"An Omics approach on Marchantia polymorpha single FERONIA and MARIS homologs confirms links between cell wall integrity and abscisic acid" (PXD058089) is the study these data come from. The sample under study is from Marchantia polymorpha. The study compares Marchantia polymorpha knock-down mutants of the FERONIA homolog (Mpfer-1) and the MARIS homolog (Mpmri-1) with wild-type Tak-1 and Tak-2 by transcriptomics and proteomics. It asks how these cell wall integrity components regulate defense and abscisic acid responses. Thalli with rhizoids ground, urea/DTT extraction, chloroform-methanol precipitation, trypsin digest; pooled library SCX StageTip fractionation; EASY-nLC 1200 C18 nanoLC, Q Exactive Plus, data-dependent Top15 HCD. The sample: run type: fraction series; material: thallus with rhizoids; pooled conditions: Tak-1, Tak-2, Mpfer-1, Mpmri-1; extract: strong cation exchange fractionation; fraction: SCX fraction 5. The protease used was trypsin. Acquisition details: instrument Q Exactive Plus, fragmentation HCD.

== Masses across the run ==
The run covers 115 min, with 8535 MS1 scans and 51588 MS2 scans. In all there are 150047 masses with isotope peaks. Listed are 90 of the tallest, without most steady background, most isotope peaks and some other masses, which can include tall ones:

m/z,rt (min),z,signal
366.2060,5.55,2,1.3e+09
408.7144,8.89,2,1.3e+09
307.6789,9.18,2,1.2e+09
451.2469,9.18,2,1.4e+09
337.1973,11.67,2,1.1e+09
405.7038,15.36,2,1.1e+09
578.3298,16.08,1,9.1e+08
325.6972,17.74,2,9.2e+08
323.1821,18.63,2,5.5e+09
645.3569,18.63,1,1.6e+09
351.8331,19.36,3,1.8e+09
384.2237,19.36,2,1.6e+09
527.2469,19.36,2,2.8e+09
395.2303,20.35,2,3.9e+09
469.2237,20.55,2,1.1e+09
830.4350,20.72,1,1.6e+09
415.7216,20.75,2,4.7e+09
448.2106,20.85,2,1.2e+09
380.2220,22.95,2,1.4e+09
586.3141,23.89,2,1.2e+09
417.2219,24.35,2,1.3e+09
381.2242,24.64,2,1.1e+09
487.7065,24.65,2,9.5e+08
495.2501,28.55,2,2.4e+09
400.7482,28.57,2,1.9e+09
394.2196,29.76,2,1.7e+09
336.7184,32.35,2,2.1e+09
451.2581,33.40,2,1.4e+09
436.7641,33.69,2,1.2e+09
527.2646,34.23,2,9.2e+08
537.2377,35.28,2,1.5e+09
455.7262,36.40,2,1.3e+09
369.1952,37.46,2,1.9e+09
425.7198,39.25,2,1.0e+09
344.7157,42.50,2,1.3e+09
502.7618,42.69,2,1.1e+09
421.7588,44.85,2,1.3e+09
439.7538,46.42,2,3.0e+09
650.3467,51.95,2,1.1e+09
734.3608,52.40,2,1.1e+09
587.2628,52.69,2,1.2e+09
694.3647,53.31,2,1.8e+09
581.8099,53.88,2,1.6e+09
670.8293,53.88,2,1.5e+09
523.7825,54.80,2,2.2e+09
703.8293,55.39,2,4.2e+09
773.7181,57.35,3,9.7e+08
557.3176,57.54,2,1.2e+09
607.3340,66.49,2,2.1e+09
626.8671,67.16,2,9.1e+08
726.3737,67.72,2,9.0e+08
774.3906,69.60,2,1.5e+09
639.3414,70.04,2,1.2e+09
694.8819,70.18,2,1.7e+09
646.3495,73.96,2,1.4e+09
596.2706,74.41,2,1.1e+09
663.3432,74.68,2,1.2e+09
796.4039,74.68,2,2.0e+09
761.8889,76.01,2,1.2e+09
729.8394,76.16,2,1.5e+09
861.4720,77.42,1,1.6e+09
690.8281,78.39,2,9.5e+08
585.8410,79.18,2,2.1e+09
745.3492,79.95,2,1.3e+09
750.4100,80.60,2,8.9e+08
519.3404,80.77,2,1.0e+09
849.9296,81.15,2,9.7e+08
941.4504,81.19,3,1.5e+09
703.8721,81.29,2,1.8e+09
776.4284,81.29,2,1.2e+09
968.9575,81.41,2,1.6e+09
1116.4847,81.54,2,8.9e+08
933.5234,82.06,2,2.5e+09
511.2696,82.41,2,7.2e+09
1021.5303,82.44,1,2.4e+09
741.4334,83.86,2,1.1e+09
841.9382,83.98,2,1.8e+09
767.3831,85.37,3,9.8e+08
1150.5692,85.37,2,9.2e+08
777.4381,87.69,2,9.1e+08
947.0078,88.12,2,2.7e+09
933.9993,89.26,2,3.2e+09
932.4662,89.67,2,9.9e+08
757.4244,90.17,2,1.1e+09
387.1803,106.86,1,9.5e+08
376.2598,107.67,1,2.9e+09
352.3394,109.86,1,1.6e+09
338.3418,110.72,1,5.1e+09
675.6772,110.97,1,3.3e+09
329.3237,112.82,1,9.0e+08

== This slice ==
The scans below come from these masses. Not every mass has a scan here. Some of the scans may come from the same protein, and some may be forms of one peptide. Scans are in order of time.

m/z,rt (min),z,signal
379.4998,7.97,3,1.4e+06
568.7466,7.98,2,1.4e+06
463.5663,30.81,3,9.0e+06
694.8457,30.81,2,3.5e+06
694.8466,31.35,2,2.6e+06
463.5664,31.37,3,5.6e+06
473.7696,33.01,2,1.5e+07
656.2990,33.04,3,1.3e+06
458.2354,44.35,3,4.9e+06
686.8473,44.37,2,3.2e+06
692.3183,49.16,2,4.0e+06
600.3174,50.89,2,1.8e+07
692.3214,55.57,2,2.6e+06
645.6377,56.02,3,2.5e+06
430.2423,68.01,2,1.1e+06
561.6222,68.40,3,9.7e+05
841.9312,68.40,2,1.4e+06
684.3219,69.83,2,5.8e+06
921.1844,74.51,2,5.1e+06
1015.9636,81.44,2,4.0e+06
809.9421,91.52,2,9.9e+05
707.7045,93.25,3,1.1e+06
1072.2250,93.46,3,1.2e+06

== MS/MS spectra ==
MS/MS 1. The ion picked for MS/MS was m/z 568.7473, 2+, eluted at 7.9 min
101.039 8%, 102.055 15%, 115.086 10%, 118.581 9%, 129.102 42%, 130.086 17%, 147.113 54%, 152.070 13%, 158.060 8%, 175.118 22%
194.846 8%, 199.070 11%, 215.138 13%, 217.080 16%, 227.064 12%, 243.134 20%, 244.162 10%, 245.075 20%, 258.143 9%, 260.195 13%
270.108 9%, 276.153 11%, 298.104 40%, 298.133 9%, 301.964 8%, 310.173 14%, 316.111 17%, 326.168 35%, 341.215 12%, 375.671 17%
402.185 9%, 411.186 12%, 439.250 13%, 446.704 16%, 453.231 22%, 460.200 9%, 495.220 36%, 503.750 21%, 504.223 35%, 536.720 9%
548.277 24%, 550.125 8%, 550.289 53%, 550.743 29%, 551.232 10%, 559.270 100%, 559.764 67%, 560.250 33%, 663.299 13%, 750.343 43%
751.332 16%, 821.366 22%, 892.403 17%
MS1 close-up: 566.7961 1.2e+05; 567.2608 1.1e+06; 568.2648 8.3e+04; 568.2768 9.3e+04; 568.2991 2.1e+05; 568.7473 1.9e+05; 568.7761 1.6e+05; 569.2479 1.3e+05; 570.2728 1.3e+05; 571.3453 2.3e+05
Fragment matches:
m/z 147.113: y1 +K
m/z 310.173: y2 +Y
m/z 548.277: y4 +HT
m/z 663.299: y5 +D
m/z 750.343: y6 +S
m/z 375.671: y6^2
m/z 821.366: y7 +A
m/z 411.186: y7^2
m/z 892.403: y8 +A
m/z 446.704: y8^2
m/z 504.223: y9^2 +D
m/z 245.075: b2 +ED
m/z 316.111: b3 +A
m/z 129.102: y1-H2O
m/z 130.086: y1-NH3
m/z 402.185: y7-H2O^2
m/z 495.220: y9-H2O^2
m/z 227.064: b2-H2O
m/z 298.104: b3-H2O
m/z 102.055: a1
m/z 217.080: a2
Sequence: EDAASDHTYK 99%
From: Uncharacterized protein (AXG93_4010s1000, A0A176VIM7)

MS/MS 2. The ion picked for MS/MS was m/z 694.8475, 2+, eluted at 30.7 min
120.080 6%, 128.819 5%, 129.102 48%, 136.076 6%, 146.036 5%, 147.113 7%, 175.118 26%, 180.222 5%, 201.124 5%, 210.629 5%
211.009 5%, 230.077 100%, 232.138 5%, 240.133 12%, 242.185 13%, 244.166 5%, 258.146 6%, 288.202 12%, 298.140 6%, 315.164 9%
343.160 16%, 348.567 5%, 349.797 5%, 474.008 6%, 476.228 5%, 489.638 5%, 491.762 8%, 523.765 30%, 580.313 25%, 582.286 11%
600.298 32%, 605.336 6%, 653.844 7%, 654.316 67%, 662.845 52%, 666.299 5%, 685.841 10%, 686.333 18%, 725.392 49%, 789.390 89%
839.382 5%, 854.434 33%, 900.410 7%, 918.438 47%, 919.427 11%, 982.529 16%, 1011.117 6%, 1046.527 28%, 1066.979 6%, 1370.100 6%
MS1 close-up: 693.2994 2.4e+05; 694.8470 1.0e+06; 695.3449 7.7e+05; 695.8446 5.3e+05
Fragment matches:
m/z 175.118: y1 +R
m/z 288.202: y2 +I
m/z 789.390: y6
m/z 918.438: y7 +E
m/z 1046.527: y8 +K
m/z 523.765: y8^2
m/z 580.313: y9^2 +I
m/z 230.077: b2 +DN
m/z 343.160: b3 +I
m/z 600.298: b5 +KE
m/z 725.392: y6-CH4SO
m/z 854.434: y7-CH4SO
m/z 982.529: y8-CH4SO
m/z 582.286: b5-H2O
m/z 315.164: a3
m/z 662.845: parent-CH4SO^2
m/z 685.841: parent-H2O^2
m/z 686.333: parent-NH3^2
m/z 240.133: internal KE-H2O
m/z 242.185: internal IK
m/z 258.146: internal KE
Sequence: DNIKEPM[+15.9949]QEIR 99%
From: signal-recognition-particle GTPase (AXG93_620s1190, A0A176VSE4)

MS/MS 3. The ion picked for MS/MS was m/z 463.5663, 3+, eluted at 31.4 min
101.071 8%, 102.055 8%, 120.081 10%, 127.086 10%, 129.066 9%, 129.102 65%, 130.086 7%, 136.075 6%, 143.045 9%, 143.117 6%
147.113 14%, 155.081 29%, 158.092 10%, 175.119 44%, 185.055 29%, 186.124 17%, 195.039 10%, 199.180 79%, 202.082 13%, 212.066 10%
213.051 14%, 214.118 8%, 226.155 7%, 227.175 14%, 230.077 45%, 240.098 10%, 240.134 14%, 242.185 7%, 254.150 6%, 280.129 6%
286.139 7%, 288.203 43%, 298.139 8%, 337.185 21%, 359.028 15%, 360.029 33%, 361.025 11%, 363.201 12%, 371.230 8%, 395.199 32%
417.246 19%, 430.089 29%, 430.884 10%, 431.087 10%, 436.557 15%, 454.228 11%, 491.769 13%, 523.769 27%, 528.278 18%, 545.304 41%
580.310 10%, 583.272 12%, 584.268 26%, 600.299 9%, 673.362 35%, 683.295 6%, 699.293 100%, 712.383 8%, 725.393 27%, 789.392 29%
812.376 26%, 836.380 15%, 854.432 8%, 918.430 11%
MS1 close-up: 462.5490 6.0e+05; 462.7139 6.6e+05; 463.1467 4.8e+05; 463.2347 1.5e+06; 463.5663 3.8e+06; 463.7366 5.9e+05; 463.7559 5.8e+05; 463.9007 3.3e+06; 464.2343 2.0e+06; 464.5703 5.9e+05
The same neutral mass as scan 2, at another charge. Shared peaks include scan 2's b2, b5, y1, y2, y6, y7, y8^2 and y9^2.
Fragment matches:
m/z 175.119: y1 +R
m/z 288.203: y2 +I
m/z 417.246: y3 +E
m/z 545.304: y4 +Q
m/z 789.392: y6 +PM[+15.9949]
m/z 395.199: y6^2
m/z 918.430: y7 +E
m/z 523.769: y8^2 +K
m/z 580.310: y9^2 +I
m/z 230.077: b2 +DN
m/z 600.299: b5 +IKE
m/z 158.092: y1-NH3
m/z 528.278: y4-NH3
m/z 725.393: y6-CH4SO
m/z 363.201: y6-CH4SO^2
m/z 854.432: y7-CH4SO
m/z 491.769: y8-CH4SO^2
m/z 212.066: b2-H2O
m/z 213.051: b2-NH3
m/z 454.228: b4-NH3
m/z 583.272: b5-NH3
m/z 202.082: a2
m/z 371.230: internal IKE
m/z 101.071: immonium Q
m/z 102.055: immonium E
Sequence: DNIKEPM[+15.9949]QEIR 99%
From: signal-recognition-particle GTPase (AXG93_620s1190, A0A176VSE4)

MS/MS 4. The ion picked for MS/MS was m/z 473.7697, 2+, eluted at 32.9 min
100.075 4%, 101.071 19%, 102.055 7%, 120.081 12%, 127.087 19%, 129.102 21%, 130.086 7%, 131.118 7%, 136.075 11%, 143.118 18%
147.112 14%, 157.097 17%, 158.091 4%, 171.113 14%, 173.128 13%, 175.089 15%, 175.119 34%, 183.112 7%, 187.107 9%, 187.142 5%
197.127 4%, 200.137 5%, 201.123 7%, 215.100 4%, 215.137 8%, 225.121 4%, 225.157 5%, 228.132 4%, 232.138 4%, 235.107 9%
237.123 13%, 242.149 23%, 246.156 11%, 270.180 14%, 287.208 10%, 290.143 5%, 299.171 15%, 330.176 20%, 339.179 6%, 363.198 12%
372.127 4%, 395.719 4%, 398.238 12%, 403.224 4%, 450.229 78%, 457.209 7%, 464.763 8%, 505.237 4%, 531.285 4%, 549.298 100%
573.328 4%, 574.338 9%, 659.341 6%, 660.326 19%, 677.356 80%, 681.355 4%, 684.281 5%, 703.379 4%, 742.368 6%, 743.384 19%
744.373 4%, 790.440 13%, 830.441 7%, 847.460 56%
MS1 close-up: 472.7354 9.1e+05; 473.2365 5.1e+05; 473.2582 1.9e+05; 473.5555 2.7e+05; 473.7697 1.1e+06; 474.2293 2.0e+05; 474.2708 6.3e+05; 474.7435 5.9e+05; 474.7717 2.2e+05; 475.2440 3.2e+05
Fragment matches:
m/z 175.119: y1 +R
m/z 363.198: y3 +ST
m/z 450.229: y4 +S
m/z 549.298: y5 +V
m/z 677.356: y6 +Q
m/z 339.179: y6^2
m/z 790.440: y7 +L
m/z 395.719: y7^2
m/z 847.460: y8 +G
m/z 157.097: b2 +VG
m/z 270.180: b3 +L
m/z 398.238: b4 +Q
m/z 158.091: y1-NH3
m/z 531.285: y5-H2O
m/z 659.341: y6-H2O
m/z 660.326: y6-NH3
m/z 330.176: y6-H2O^2
m/z 830.441: y8-NH3
m/z 129.102: a2
m/z 464.763: parent-H2O^2
m/z 143.118: internal GL-CO
m/z 171.113: internal GL
m/z 187.107: internal VS
m/z 200.137: internal QV-CO
m/z 228.132: internal QV
m/z 242.149: internal LQ
m/z 299.171: internal GLQ
m/z 101.071: immonium Q
Sequence: VGLQVSSTR 99%
From: signal-recognition-particle GTPase (AXG93_620s1190, A0A176VSE4)

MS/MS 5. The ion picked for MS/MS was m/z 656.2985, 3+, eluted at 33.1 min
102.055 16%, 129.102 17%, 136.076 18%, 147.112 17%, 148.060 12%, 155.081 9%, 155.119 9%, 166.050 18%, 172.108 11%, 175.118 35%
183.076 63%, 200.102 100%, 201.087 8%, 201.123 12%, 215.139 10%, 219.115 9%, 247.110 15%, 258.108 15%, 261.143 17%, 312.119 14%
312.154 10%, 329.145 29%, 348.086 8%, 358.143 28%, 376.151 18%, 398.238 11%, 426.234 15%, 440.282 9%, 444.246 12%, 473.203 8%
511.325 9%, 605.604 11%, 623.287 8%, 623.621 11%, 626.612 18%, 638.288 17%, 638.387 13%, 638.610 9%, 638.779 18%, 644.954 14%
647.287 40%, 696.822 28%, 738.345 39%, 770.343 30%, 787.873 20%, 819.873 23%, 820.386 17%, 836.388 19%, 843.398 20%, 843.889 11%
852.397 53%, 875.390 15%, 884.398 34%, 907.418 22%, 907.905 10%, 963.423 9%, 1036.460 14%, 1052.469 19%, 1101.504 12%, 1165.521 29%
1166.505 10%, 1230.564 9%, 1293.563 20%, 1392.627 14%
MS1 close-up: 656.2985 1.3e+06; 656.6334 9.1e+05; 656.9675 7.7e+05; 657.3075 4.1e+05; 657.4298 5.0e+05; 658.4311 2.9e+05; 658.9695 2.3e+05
Fragment matches:
m/z 175.118: y1 +R
m/z 836.388: y6
m/z 907.418: y7 +A
m/z 1036.460: y8 +E
m/z 1165.521: y9 +E
m/z 1293.563: y10 +Q
m/z 647.287: y10^2
m/z 1392.627: y11 +V
m/z 696.822: y11^2
m/z 770.343: y12^2 +M[+15.9949]
m/z 819.873: y13^2 +V
m/z 884.398: y14^2 +E
m/z 200.102: b2 +AQ
m/z 329.145: b3 +E
m/z 638.288: y10-H2O^2
m/z 638.779: y10-NH3^2
m/z 738.345: y12-CH4SO^2
m/z 787.873: y13-CH4SO^2
m/z 852.397: y14-CH4SO^2
m/z 875.390: y14-H2O^2
m/z 183.076: b2-NH3
m/z 312.119: b3-NH3
m/z 172.108: a2
m/z 201.087: internal EA
m/z 219.115: internal VM[+15.9949]-CO
m/z 247.110: internal VM[+15.9949]
m/z 258.108: internal QE
m/z 358.143: internal EVM[+15.9949]-H2O
m/z 376.151: internal EVM[+15.9949]
m/z 102.055: immonium E
Sequence: AQEVM[+15.9949]VQEEAEEM[+15.9949]QKR 99%
From: signal-recognition-particle GTPase (AXG93_620s1190, A0A176VSE4)

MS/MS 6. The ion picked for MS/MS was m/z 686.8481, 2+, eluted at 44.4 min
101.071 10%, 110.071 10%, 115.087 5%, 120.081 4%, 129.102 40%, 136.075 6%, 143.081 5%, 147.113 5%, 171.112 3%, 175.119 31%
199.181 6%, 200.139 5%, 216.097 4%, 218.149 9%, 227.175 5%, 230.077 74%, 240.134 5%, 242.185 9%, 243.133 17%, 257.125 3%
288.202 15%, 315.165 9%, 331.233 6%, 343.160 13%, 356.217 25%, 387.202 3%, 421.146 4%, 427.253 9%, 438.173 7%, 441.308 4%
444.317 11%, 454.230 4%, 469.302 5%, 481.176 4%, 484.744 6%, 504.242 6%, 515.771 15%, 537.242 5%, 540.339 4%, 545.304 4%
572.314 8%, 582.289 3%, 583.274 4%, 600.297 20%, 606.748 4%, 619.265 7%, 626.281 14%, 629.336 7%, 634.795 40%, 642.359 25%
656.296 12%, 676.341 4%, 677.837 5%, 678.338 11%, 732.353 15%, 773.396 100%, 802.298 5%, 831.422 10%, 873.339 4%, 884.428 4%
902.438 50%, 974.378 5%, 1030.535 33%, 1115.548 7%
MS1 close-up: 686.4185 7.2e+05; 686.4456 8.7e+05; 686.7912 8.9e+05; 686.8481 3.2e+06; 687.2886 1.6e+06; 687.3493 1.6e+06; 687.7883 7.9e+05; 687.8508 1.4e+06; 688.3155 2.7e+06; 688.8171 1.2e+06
Against scan 3, this peptide measures about 16.00 Da lighter. Recurring here: scan 3's b2, b5, y1, y2 and y4. Shifted by that mass, divided by the ion's charge: scan 3's y6 to 773.396, y6^2 to 387.202, y7 to 902.438, y8^2 to 515.771, y9^2 to 572.314.
Fragment matches:
m/z 175.119: y1 +R
m/z 288.202: y2 +I
m/z 545.304: y4 +QE
m/z 676.341: y5 +M
m/z 773.396: y6 +P
m/z 387.202: y6^2
m/z 902.438: y7 +E
m/z 1030.535: y8 +K
m/z 515.771: y8^2
m/z 572.314: y9^2 +I
m/z 629.336: y10^2 +N
m/z 230.077: b2 +DN
m/z 343.160: b3 +I
m/z 600.297: b5 +KE
m/z 884.428: y7-H2O
m/z 454.230: b4-NH3
m/z 582.289: b5-H2O
m/z 583.274: b5-NH3
m/z 315.165: a3
m/z 677.837: parent-H2O^2
m/z 678.338: parent-NH3^2
m/z 242.185: internal IK
m/z 243.133: internal EI
m/z 101.071: immonium Q
Sequence: DNIKEPMQEIR 99%
From: signal-recognition-particle GTPase (AXG93_620s1190, A0A176VSE4)

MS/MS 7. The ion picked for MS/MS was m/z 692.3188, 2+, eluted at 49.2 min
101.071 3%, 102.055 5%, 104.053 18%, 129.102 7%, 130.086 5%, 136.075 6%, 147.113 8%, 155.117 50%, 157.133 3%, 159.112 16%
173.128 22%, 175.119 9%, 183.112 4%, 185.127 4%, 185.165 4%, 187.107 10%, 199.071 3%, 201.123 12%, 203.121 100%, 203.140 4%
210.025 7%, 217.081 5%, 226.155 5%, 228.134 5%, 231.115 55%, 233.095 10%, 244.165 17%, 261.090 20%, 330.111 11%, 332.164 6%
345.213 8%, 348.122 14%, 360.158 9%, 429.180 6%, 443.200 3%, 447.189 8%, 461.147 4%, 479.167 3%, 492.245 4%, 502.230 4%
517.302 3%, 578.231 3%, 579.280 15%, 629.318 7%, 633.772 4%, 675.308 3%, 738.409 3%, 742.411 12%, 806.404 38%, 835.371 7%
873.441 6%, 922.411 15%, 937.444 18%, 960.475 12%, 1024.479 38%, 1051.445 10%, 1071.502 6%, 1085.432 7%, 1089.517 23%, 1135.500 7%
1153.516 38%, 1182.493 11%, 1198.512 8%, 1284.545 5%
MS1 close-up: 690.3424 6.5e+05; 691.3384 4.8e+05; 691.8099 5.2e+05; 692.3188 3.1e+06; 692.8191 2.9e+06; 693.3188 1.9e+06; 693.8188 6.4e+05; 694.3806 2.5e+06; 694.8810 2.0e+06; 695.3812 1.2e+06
Fragment matches:
m/z 147.113: y1 +K
m/z 244.165: y2 +P
m/z 345.213: y3 +T
m/z 492.245: y4 +M[+15.9949]
m/z 579.280: y5 +S
m/z 806.404: y7 +IN
m/z 937.444: y8 +M
m/z 1024.479: y9 +S
m/z 1153.516: y10 +E
m/z 1284.545: y11 +M
m/z 231.115: b2 +VM
m/z 360.158: b3 +E
m/z 447.189: b4 +S
m/z 578.231: b5 +M
m/z 129.102: y1-H2O
m/z 130.086: y1-NH3
m/z 226.155: y2-H2O
m/z 675.308: y6-H2O
m/z 742.411: y7-CH4SO
m/z 873.441: y8-CH4SO
m/z 960.475: y9-CH4SO
m/z 1089.517: y10-CH4SO
m/z 1135.500: y10-H2O
m/z 633.772: y11-H2O^2
m/z 429.180: b4-H2O
m/z 203.121: a2
m/z 332.164: a3
m/z 199.071: internal ES-H2O
m/z 217.081: internal ES
m/z 228.134: internal IN
m/z 233.095: internal ME-CO
m/z 261.090: internal ME
m/z 330.111: internal MES-H2O
m/z 348.122: internal MES
m/z 102.055: immonium E
m/z 104.053: immonium M
Sequence: VMESMINSM[+15.9949]TPK 99%
From: signal-recognition-particle GTPase (AXG93_620s1190, A0A176VSE4)

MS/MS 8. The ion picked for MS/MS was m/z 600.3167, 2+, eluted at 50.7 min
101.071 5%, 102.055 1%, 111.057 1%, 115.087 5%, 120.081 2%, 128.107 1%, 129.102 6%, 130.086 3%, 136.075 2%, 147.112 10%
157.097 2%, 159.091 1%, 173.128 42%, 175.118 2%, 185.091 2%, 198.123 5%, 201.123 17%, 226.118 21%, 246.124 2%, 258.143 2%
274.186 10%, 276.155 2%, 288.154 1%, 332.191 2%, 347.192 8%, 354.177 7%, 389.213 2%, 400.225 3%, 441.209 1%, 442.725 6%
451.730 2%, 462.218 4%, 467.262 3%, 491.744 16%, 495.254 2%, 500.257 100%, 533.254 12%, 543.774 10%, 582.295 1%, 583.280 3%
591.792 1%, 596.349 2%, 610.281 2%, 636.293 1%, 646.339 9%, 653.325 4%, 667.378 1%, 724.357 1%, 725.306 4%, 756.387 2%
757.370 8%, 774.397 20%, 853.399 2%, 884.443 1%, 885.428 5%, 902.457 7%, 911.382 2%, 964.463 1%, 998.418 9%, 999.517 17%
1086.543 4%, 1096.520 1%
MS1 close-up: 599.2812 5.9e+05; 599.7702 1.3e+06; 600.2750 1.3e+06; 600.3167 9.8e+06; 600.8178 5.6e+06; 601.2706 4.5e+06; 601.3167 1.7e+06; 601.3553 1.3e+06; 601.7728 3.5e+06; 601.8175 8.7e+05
Fragment matches:
m/z 147.112: y1 +K
m/z 276.155: y2 +E
m/z 347.192: y3 +A
m/z 462.218: y4 +D
m/z 533.254: y5 +A
m/z 646.339: y6 +I
m/z 774.397: y7 +Q
m/z 902.457: y8 +Q
m/z 451.730: y8^2
m/z 999.517: y9 +P
m/z 500.257: y9^2
m/z 1086.543: y10 +S
m/z 543.774: y10^2
m/z 201.123: b2 +IS
m/z 667.378: b6
m/z 129.102: y1-H2O
m/z 130.086: y1-NH3
m/z 258.143: y2-H2O
m/z 756.387: y7-H2O
m/z 757.370: y7-NH3
m/z 884.443: y8-H2O
m/z 885.428: y8-NH3
m/z 442.725: y8-H2O^2
m/z 491.744: y9-NH3^2
m/z 173.128: a2
m/z 157.097: internal SP-CO
m/z 185.091: internal SP
m/z 198.123: internal PQ-CO
m/z 226.118: internal PQ
m/z 354.177: internal PQQ
m/z 441.209: internal SPQQ
m/z 467.262: internal PQQI
m/z 653.325: internal PQQIAD
m/z 101.071: immonium Q
m/z 102.055: immonium E
Sequence: ISPQQIADAEK 99%
From: signal-recognition-particle GTPase (AXG93_620s1190, A0A176VSE4)

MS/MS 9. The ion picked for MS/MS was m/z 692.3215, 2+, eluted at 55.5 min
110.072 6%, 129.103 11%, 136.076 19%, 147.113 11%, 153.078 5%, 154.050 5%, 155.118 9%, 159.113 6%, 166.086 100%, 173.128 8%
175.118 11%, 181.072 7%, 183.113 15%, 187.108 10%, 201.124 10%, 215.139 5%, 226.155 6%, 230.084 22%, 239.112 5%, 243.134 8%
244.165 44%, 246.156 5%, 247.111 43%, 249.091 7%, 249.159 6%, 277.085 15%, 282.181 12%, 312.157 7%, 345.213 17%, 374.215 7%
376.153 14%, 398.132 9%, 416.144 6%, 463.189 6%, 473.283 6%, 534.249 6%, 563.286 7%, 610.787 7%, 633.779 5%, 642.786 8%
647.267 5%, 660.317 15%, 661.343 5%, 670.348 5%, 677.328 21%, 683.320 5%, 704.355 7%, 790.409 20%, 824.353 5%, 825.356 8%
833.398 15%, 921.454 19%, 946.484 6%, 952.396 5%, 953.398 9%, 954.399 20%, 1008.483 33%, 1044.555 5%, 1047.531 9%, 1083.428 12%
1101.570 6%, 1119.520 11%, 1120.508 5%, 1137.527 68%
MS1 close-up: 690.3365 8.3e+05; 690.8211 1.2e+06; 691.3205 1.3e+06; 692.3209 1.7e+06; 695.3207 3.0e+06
The same precursor as scan 7, but 6 min later. A modification may sit on another residue here, which would move the fragments between the two sites. Shared peaks include scan 7's y1, y2 and y3.
Fragment matches:
m/z 147.113: y1 +K
m/z 244.165: y2 +P
m/z 345.213: y3 +T
m/z 563.286: y5 +SM
m/z 677.328: y6 +N
m/z 790.409: y7 +I
m/z 921.454: y8 +M
m/z 1008.483: y9 +S
m/z 1137.527: y10 +E
m/z 642.786: y11^2 +M[+15.9949]
m/z 247.111: b2 +VM[+15.9949]
m/z 376.153: b3 +E
m/z 463.189: b4 +S
m/z 129.103: y1-H2O
m/z 226.155: y2-H2O
m/z 1119.520: y10-H2O
m/z 1120.508: y10-NH3
m/z 610.787: y11-CH4SO^2
m/z 633.779: y11-H2O^2
m/z 183.113: b2-CH4SO
m/z 312.157: b3-CH4SO
m/z 660.317: parent-CH4SO^2
m/z 683.320: parent-H2O^2
m/z 249.091: internal M[+15.9949]E-CO
m/z 277.085: internal M[+15.9949]E
Sequence: VM[+15.9949]ESMINSMTPK 99%
From: signal-recognition-particle GTPase (AXG93_620s1190, A0A176VSE4)
Another precursor seems to contribute: SSYTIETVEAER (2+, m/z 692.84): y1 175.118, y6 704.355, y7 833.398, y8 946.484, y9 1047.531

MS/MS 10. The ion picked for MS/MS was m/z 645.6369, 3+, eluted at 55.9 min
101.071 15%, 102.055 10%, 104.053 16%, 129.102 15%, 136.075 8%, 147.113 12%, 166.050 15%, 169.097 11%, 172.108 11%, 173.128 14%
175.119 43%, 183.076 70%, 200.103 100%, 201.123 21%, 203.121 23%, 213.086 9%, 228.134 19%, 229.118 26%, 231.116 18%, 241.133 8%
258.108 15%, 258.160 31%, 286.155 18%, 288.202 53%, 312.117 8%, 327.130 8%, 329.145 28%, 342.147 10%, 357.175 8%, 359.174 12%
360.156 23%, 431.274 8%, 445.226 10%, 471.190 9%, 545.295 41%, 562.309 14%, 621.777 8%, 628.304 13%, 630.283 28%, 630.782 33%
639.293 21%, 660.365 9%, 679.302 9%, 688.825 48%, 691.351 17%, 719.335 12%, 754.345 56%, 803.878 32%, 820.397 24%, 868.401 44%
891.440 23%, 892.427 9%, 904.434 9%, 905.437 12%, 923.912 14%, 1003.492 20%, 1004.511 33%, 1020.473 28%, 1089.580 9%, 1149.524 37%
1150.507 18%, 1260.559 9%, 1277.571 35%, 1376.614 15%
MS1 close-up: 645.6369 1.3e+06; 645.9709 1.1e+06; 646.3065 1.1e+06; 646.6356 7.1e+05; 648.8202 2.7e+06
Against scan 5, the neutral mass is about 31.98 Da lighter. Shared peaks include that scan's b2, b3 and y1. Moved by the same mass, divided by the ion's charge: that scan's y12^2 to 754.345, y13^2 to 803.878, y14^2 to 868.401.
Fragment matches:
m/z 175.119: y1 +R
m/z 431.274: y3 +QK
m/z 562.309: y4 +M
m/z 691.351: y5 +E
m/z 820.397: y6 +E
m/z 891.440: y7 +A
m/z 1020.473: y8 +E
m/z 1149.524: y9 +E
m/z 1277.571: y10 +Q
m/z 639.293: y10^2
m/z 688.825: y11^2 +V
m/z 754.345: y12^2 +M
m/z 803.878: y13^2 +V
m/z 868.401: y14^2 +E
m/z 200.103: b2 +AQ
m/z 329.145: b3 +E
m/z 1260.559: y10-NH3
m/z 630.283: y10-H2O^2
m/z 630.782: y10-NH3^2
m/z 923.912: y15-NH3^2
m/z 183.076: b2-NH3
m/z 312.117: b3-NH3
m/z 172.108: a2
m/z 201.123: internal EV-CO
m/z 203.121: internal VM-CO
m/z 228.134: internal VQ
m/z 229.118: internal EV
m/z 231.116: internal VM
m/z 258.108: internal QE
m/z 342.147: internal EVM-H2O
m/z 357.175: internal QEV
m/z 359.174: internal MVQ
m/z 360.156: internal EVM
m/z 101.071: immonium Q
m/z 102.055: immonium E
m/z 104.053: immonium M
Sequence: AQEVMVQEEAEEMQKR 99%
From: signal-recognition-particle GTPase (AXG93_620s1190, A0A176VSE4)

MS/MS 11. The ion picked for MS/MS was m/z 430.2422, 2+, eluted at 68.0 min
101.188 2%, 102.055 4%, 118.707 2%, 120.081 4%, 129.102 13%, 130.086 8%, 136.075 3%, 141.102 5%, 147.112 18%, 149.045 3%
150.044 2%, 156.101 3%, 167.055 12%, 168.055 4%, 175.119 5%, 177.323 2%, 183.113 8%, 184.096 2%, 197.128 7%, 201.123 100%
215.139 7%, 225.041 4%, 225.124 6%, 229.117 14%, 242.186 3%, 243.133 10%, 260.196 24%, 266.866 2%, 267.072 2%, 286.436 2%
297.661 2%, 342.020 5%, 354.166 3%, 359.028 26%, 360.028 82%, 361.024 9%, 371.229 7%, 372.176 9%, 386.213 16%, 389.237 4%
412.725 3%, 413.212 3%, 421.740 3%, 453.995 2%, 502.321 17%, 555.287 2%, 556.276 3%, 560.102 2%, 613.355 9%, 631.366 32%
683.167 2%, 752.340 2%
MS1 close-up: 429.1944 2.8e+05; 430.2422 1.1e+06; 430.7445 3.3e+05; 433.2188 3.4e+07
Fragment matches:
m/z 147.112: y1 +K
m/z 260.196: y2 +L
m/z 389.237: y3 +E
m/z 502.321: y4 +L
m/z 631.366: y5 +E
m/z 229.117: b2 +DL
m/z 129.102: y1-H2O
m/z 130.086: y1-NH3
m/z 242.186: y2-H2O
m/z 371.229: y3-H2O
m/z 613.355: y5-H2O
m/z 201.123: a2
m/z 215.139: internal LE-CO
m/z 225.124: internal LE-H2O
m/z 243.133: internal LE
m/z 354.166: internal ELE-H2O
m/z 372.176: internal ELE
m/z 102.055: immonium E
Sequence: DLELELK 98%
From: Dynamin-type G domain-containing protein (AXG93_1633s1050, A0A176VUA7)

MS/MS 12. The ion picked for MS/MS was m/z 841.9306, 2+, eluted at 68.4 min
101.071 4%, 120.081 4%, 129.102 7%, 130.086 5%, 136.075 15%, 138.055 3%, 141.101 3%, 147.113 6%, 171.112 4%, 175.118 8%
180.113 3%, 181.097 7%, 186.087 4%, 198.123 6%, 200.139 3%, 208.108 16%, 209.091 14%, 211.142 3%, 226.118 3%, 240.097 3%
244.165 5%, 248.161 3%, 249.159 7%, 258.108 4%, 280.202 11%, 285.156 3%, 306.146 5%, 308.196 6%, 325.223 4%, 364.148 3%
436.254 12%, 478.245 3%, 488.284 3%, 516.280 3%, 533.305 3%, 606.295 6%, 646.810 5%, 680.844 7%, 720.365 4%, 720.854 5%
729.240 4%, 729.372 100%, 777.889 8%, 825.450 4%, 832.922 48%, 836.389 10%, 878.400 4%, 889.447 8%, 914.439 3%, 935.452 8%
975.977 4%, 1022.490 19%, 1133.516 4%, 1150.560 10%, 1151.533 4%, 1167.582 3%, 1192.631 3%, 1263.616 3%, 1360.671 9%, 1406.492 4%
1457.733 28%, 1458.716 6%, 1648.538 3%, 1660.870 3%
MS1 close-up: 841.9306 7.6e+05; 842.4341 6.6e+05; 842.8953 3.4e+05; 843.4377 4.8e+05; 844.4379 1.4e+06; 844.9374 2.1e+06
Fragment matches:
m/z 175.118: y1 +R
m/z 478.245: y4 +ATM
m/z 606.295: y5 +Q
m/z 836.389: y7 +TE
m/z 935.452: y8 +V
m/z 1022.490: y9 +S
m/z 1150.560: y10 +Q
m/z 1263.616: y11 +L
m/z 1360.671: y12 +P
m/z 680.844: y12^2
m/z 1457.733: y13 +P
m/z 729.372: y13^2
m/z 777.889: y14^2 +P
m/z 226.118: b2 +QP
m/z 533.305: b5 +PPL
m/z 1133.516: y10-NH3
m/z 720.365: y13-H2O^2
m/z 720.854: y13-NH3^2
m/z 208.108: b2-H2O
m/z 209.091: b2-NH3
m/z 306.146: b3-NH3
m/z 516.280: b5-NH3
m/z 101.071: a1
m/z 198.123: a2
m/z 832.922: parent-H2O^2
m/z 211.142: internal PL
m/z 240.097: internal EQ-H2O
m/z 258.108: internal EQ
m/z 308.196: internal PPL
m/z 436.254: internal PPLQ
Sequence: QPPPLQSVTEQATMR 99%
From: Uncharacterized protein (AXG93_4010s1000, A0A176VIM7)

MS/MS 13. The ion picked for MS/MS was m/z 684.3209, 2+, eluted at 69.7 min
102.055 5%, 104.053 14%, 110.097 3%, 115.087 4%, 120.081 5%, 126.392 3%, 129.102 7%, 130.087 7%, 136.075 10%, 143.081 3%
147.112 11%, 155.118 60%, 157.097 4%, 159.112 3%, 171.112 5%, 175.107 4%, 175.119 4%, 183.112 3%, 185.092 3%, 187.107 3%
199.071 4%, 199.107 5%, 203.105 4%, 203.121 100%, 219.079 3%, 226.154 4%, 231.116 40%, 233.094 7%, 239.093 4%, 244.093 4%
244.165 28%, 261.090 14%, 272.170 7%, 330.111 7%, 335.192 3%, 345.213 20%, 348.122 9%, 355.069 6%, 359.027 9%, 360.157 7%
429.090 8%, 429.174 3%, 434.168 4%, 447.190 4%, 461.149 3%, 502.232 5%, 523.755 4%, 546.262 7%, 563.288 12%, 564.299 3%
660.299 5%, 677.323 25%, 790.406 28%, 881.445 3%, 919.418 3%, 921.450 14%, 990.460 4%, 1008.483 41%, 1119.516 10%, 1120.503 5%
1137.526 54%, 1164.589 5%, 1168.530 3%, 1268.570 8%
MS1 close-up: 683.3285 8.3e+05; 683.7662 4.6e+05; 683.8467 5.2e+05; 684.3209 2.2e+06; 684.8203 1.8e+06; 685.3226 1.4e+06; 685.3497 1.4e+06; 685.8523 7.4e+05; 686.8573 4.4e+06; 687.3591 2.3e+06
Relative to scan 7, this peptide measures about 16.00 Da lighter. The peaks in common include that scan's b2, b3, b4, y1, y2 and y3. Moved by the same mass: that scan's y5 to 563.288, y7 to 790.406, y8 to 921.450, y9 to 1008.483, y10 to 1137.526.
Fragment matches:
m/z 147.112: y1 +K
m/z 244.165: y2 +P
m/z 345.213: y3 +T
m/z 563.288: y5 +SM
m/z 677.323: y6 +N
m/z 790.406: y7 +I
m/z 921.450: y8 +M
m/z 1008.483: y9 +S
m/z 1137.526: y10 +E
m/z 1268.570: y11 +M
m/z 231.116: b2 +VM
m/z 360.157: b3 +E
m/z 447.190: b4 +S
m/z 129.102: y1-H2O
m/z 130.087: y1-NH3
m/z 226.154: y2-H2O
m/z 546.262: y5-NH3
m/z 660.299: y6-NH3
m/z 1119.516: y10-H2O
m/z 1120.503: y10-NH3
m/z 203.121: a2
m/z 171.112: internal TP-CO
m/z 199.107: internal TP
m/z 219.079: internal SM
m/z 233.094: internal MT
m/z 261.090: internal ME
m/z 330.111: internal MES-H2O
m/z 348.122: internal MES
m/z 434.168: internal NSMT
m/z 102.055: immonium E
m/z 104.053: immonium M
Sequence: VMESMINSMTPK 99%
From: signal-recognition-particle GTPase (AXG93_620s1190, A0A176VSE4)

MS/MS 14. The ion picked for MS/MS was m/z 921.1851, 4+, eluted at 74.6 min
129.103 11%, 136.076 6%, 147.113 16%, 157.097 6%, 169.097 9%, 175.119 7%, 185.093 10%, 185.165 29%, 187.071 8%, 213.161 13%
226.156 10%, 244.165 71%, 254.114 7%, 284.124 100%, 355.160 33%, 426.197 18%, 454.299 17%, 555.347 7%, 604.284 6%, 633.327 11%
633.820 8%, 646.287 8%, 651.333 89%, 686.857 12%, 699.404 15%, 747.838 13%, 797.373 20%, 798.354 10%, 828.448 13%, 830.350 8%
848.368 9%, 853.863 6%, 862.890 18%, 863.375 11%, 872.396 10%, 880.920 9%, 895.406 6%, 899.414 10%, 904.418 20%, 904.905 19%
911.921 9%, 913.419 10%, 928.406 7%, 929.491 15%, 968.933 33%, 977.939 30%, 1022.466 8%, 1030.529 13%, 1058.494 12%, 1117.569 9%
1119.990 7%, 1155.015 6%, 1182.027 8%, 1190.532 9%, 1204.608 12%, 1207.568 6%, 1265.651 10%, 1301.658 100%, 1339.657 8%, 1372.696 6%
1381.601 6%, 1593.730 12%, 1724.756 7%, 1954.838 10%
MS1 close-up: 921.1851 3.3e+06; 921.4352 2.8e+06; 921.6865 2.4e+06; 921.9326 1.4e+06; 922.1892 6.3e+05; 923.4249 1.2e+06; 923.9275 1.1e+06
Fragment matches: nothing assigned
Sequence: no peptide assigned

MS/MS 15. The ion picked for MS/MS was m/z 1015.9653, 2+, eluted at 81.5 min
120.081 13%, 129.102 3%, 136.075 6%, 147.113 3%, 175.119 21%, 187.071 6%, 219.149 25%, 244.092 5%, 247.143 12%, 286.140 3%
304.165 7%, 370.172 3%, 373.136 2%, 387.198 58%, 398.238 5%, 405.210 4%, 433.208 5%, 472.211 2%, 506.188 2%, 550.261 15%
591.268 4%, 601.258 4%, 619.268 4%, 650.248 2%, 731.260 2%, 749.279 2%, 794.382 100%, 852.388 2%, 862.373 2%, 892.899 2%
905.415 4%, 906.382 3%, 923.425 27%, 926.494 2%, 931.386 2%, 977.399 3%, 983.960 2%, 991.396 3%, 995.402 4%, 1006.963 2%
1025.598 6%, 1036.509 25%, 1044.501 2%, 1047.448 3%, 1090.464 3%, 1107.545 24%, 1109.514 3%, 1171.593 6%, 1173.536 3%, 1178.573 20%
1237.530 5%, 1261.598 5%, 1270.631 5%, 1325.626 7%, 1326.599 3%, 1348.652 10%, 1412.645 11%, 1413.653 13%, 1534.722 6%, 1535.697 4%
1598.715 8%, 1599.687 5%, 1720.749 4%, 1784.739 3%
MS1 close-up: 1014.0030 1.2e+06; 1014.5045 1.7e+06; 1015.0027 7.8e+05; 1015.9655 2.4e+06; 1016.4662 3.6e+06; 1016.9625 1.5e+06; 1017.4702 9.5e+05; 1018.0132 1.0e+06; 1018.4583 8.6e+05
Fragment matches:
m/z 175.119: y1 +R
m/z 387.198: y3 +PD
m/z 550.261: y4 +Y
m/z 794.382: y6 +PF
m/z 923.425: y7 +E
m/z 1036.509: y8 +L
m/z 1107.545: y9 +A
m/z 1178.573: y10 +A
m/z 1325.626: y11 +M[+15.9949]
m/z 1412.645: y12 +S
m/z 1598.715: y14 +GE
m/z 892.899: y16^2 +GE
m/z 247.143: b2 +FV
m/z 304.165: b3 +G
m/z 433.208: b4 +E
m/z 619.268: b6 +GE
m/z 1237.530: b12
m/z 370.172: y3-NH3
m/z 905.415: y7-H2O
m/z 1348.652: y12-CH4SO
m/z 1534.722: y14-CH4SO
m/z 601.258: b6-H2O
m/z 977.399: b10-H2O
m/z 1044.501: b11-CH4SO
m/z 1173.536: b12-CH4SO
m/z 219.149: a2
m/z 405.210: a4
m/z 983.960: parent-CH4SO^2
m/z 1006.963: parent-H2O^2
m/z 187.071: internal GE
m/z 244.092: internal GEG
m/z 286.140: internal VGE
m/z 373.136: internal GEGE
m/z 120.081: immonium F
m/z 136.075: immonium Y
m/z 1413.653: y12 M+1
Sequence: FVGEGESM[+15.9949]AALEPFYPDR 99%
From: signal-recognition-particle GTPase (AXG93_620s1190, A0A176VSE4)

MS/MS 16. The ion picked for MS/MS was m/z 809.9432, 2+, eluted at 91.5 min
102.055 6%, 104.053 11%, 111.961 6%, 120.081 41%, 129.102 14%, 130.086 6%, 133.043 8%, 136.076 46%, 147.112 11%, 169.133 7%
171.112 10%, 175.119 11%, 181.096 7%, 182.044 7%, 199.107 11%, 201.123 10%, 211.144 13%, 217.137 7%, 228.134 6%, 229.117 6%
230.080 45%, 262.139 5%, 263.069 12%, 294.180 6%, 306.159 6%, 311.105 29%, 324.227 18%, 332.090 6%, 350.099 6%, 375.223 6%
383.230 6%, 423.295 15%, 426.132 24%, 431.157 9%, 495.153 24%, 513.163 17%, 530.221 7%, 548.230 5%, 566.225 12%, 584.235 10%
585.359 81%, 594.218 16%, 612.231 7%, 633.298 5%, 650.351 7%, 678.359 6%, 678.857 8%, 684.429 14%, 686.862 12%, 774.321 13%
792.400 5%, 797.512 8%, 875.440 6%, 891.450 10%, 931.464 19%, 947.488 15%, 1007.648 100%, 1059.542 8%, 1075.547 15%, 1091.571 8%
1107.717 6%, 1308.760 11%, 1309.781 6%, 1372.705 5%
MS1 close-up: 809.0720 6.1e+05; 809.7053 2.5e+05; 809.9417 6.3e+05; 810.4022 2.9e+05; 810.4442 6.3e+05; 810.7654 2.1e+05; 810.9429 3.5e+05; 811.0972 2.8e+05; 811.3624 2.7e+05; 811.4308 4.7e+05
Fragment matches:
m/z 147.112: y1 +K
m/z 262.139: y2 +D
m/z 375.223: y3 +L
m/z 585.359: y5 +PL
m/z 684.429: y6 +V
m/z 797.512: y7 +I
m/z 1007.648: y9 +PI
m/z 311.105: b2 +YM[+15.9949]
m/z 426.132: b3 +D
m/z 513.163: b4 +S
m/z 612.231: b5 +V
m/z 129.102: y1-H2O
m/z 130.086: y1-NH3
m/z 495.153: b4-H2O
m/z 548.230: b5-CH4SO
m/z 594.218: b5-H2O
m/z 584.235: a5
m/z 201.123: internal LD-CO
m/z 211.144: internal PI
m/z 229.117: internal LD
m/z 263.069: internal M[+15.9949]D
m/z 324.227: internal PII
m/z 332.090: internal M[+15.9949]DS-H2O
m/z 350.099: internal M[+15.9949]DS
m/z 423.295: internal VPII
m/z 104.053: immonium M
m/z 136.076: immonium Y
Sequence: YM[+15.9949]DSVPIIVPLLDK 99%
From: Dynamin-type G domain-containing protein (AXG93_1633s1050, A0A176VUA7)

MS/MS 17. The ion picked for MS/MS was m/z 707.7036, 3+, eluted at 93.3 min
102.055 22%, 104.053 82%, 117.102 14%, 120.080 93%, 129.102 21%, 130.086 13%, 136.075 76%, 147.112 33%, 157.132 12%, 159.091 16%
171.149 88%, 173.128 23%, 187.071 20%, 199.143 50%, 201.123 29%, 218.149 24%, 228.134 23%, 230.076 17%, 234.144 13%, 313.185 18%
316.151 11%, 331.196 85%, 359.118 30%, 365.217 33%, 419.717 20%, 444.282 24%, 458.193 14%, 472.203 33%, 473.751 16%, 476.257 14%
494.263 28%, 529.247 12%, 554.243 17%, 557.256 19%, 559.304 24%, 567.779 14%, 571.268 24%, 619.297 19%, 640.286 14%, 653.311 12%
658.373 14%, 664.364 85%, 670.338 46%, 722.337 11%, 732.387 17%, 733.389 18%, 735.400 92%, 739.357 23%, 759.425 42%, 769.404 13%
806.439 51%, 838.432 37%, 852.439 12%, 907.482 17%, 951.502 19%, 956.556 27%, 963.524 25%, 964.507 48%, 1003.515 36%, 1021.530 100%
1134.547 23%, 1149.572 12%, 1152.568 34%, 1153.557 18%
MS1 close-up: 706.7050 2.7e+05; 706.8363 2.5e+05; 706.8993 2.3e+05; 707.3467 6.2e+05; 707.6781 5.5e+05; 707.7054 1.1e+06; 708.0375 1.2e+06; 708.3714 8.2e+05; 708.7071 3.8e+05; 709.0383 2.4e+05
Fragment matches:
m/z 147.112: y1 +K
m/z 218.149: y2 +A
m/z 365.217: y3 +F
m/z 494.263: y4 +E
m/z 664.364: y6 +GI
m/z 735.400: y7 +A
m/z 806.439: y8 +A
m/z 907.482: y9 +T
m/z 964.507: y10 +G
m/z 1021.530: y11 +G
m/z 1152.568: y12 +M
m/z 199.143: b2 +VV
m/z 313.185: b3 +N
m/z 557.256: b5 +DE
m/z 670.338: b6 +L
m/z 769.404: b7 +V
m/z 129.102: y1-H2O
m/z 130.086: y1-NH3
m/z 201.123: y2-NH3
m/z 473.751: y10-H2O^2
m/z 1003.515: y11-H2O
m/z 1134.547: y12-H2O
m/z 567.779: y12-H2O^2
m/z 653.311: b6-NH3
m/z 838.432: b8-H2O
m/z 951.502: b9-H2O
m/z 171.149: a2
m/z 230.076: internal ND
m/z 359.118: internal NDE
m/z 472.203: internal NDEL
m/z 102.055: immonium E
m/z 104.053: immonium M
m/z 120.080: immonium F
Sequence: VVNDELVSLMGGTAAGIEFAK 99%
From: signal-recognition-particle GTPase (AXG93_620s1190, A0A176VSE4)

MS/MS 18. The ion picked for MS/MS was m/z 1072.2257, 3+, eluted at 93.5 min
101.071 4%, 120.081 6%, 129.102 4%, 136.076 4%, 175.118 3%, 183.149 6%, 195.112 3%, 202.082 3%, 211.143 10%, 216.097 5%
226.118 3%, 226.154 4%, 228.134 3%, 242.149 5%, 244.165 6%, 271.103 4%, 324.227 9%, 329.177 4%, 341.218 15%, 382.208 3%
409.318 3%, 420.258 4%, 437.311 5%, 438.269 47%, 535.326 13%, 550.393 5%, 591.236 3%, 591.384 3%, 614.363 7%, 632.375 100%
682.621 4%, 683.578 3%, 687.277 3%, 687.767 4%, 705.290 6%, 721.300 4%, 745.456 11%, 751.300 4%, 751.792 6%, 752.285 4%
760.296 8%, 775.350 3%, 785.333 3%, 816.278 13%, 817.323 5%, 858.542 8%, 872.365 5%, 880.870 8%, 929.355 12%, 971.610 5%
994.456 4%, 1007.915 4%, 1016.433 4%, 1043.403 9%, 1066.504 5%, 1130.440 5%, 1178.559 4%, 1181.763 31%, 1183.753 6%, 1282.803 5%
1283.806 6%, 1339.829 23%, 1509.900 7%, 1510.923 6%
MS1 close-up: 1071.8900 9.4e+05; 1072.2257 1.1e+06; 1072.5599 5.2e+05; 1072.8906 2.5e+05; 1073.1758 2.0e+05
Fragment matches:
m/z 244.165: y2 +PK
m/z 341.218: y3 +P
m/z 438.269: y4 +P
m/z 535.326: y5 +P
m/z 632.375: y6 +P
m/z 745.456: y7 +L
m/z 858.542: y8 +L
m/z 1181.763: y11 +PLL
m/z 591.384: y11^2
m/z 1282.803: y12 +T
m/z 1339.829: y13 +G
m/z 816.278: b7
m/z 929.355: b8 +L
m/z 1043.403: b9 +N
m/z 1130.440: b10 +S
m/z 760.296: b14^2
m/z 880.870: b17^2 +IAG
m/z 1016.433: b20^2 +LGT
m/z 129.102: y1-H2O
m/z 226.154: y2-H2O
m/z 420.258: y4-H2O
m/z 752.285: b7-CH4SO
m/z 687.767: b13-NH3^2
m/z 751.300: b14-H2O^2
m/z 751.792: b14-NH3^2
m/z 872.365: b17-NH3^2
m/z 183.149: internal PL-CO
m/z 195.112: internal PP
m/z 202.082: internal NS
m/z 211.143: internal PL
m/z 216.097: internal SQ
m/z 228.134: internal LN
m/z 242.149: internal QI
m/z 324.227: internal PLL
m/z 437.311: internal PLLL
m/z 550.393: internal PLLLL
m/z 101.071: immonium Q
m/z 1283.806: y12 M+1
Sequence: SDM[+15.9949]HDDVLNSSSSQIAGLGTPLLLLPPPPPK as its M+2 isotope 90% or SDMH[+15.9949]DDVLNSSSSQIAGLGTPLLLLPPPPPK as its M+2 isotope 5%
Same sequence; the site is what is uncertain.
From: Uncharacterized protein (AXG93_4010s1000, A0A176VIM7)

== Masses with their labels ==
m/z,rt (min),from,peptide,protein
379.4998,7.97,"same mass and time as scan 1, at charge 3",EDAASDHTYK,Uncharacterized protein (A0A176VIM7)
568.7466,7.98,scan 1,EDAASDHTYK,Uncharacterized protein (A0A176VIM7)
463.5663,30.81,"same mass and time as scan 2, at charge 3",DNIKEPM[+15.9949]QEIR,signal-recognition-particle GTPase (A0A176VSE4)
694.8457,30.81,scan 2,DNIKEPM[+15.9949]QEIR,signal-recognition-particle GTPase (A0A176VSE4)
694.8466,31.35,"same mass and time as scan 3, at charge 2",DNIKEPM[+15.9949]QEIR,signal-recognition-particle GTPase (A0A176VSE4)
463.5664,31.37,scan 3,DNIKEPM[+15.9949]QEIR,signal-recognition-particle GTPase (A0A176VSE4)
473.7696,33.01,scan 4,VGLQVSSTR,signal-recognition-particle GTPase (A0A176VSE4)
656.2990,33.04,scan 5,AQEVM[+15.9949]VQEEAEEM[+15.9949]QKR,signal-recognition-particle GTPase (A0A176VSE4)
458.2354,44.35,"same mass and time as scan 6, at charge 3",DNIKEPMQEIR,signal-recognition-particle GTPase (A0A176VSE4)
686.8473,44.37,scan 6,DNIKEPMQEIR,signal-recognition-particle GTPase (A0A176VSE4)
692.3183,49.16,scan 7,VMESMINSM[+15.9949]TPK,signal-recognition-particle GTPase (A0A176VSE4)
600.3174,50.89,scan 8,ISPQQIADAEK,signal-recognition-particle GTPase (A0A176VSE4)
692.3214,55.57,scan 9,VM[+15.9949]ESMINSMTPK,signal-recognition-particle GTPase (A0A176VSE4)
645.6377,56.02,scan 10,AQEVMVQEEAEEMQKR,signal-recognition-particle GTPase (A0A176VSE4)
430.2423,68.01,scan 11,DLELELK,Dynamin-type G domain-containing protein (A0A176VUA7)
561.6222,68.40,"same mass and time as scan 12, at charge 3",QPPPLQSVTEQATMR,Uncharacterized protein (A0A176VIM7)
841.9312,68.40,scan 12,QPPPLQSVTEQATMR,Uncharacterized protein (A0A176VIM7)
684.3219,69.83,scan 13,VMESMINSMTPK,signal-recognition-particle GTPase (A0A176VSE4)
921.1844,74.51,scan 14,no label,-
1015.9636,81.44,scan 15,FVGEGESM[+15.9949]AALEPFYPDR,signal-recognition-particle GTPase (A0A176VSE4)
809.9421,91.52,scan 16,YM[+15.9949]DSVPIIVPLLDK,Dynamin-type G domain-containing protein (A0A176VUA7)
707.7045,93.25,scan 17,VVNDELVSLMGGTAAGIEFAK,signal-recognition-particle GTPase (A0A176VSE4)
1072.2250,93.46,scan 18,SDM[+15.9949]HDDVLNSSSSQIAGLGTPLLLLPPPPPK as its M+2 isotope (site uncertain),Uncharacterized protein (A0A176VIM7)

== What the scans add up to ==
- Scans 1, 12 and 18: 3 peptides of Uncharacterized protein (AXG93_4010s1000, A0A176VIM7). These scans cover residues 494-508, 534-564 and 982-991 of its 1317 residues.
- Scans 2, 3, 4, 5, 6, 7, 8, 9, 10, 13, 15 and 17: 7 peptides of signal-recognition-particle GTPase (AXG93_620s1190, A0A176VSE4). These scans cover residues 241-251, 293-313, 487-504, 522-537, 574-584, 588-599 and 681-689 of its 698 residues.
- Scans 11 and 16: 2 peptides of Dynamin-type G domain-containing protein (AXG93_1633s1050, A0A176VUA7). These scans cover residues 497-510 and 901-907 of its 949 residues.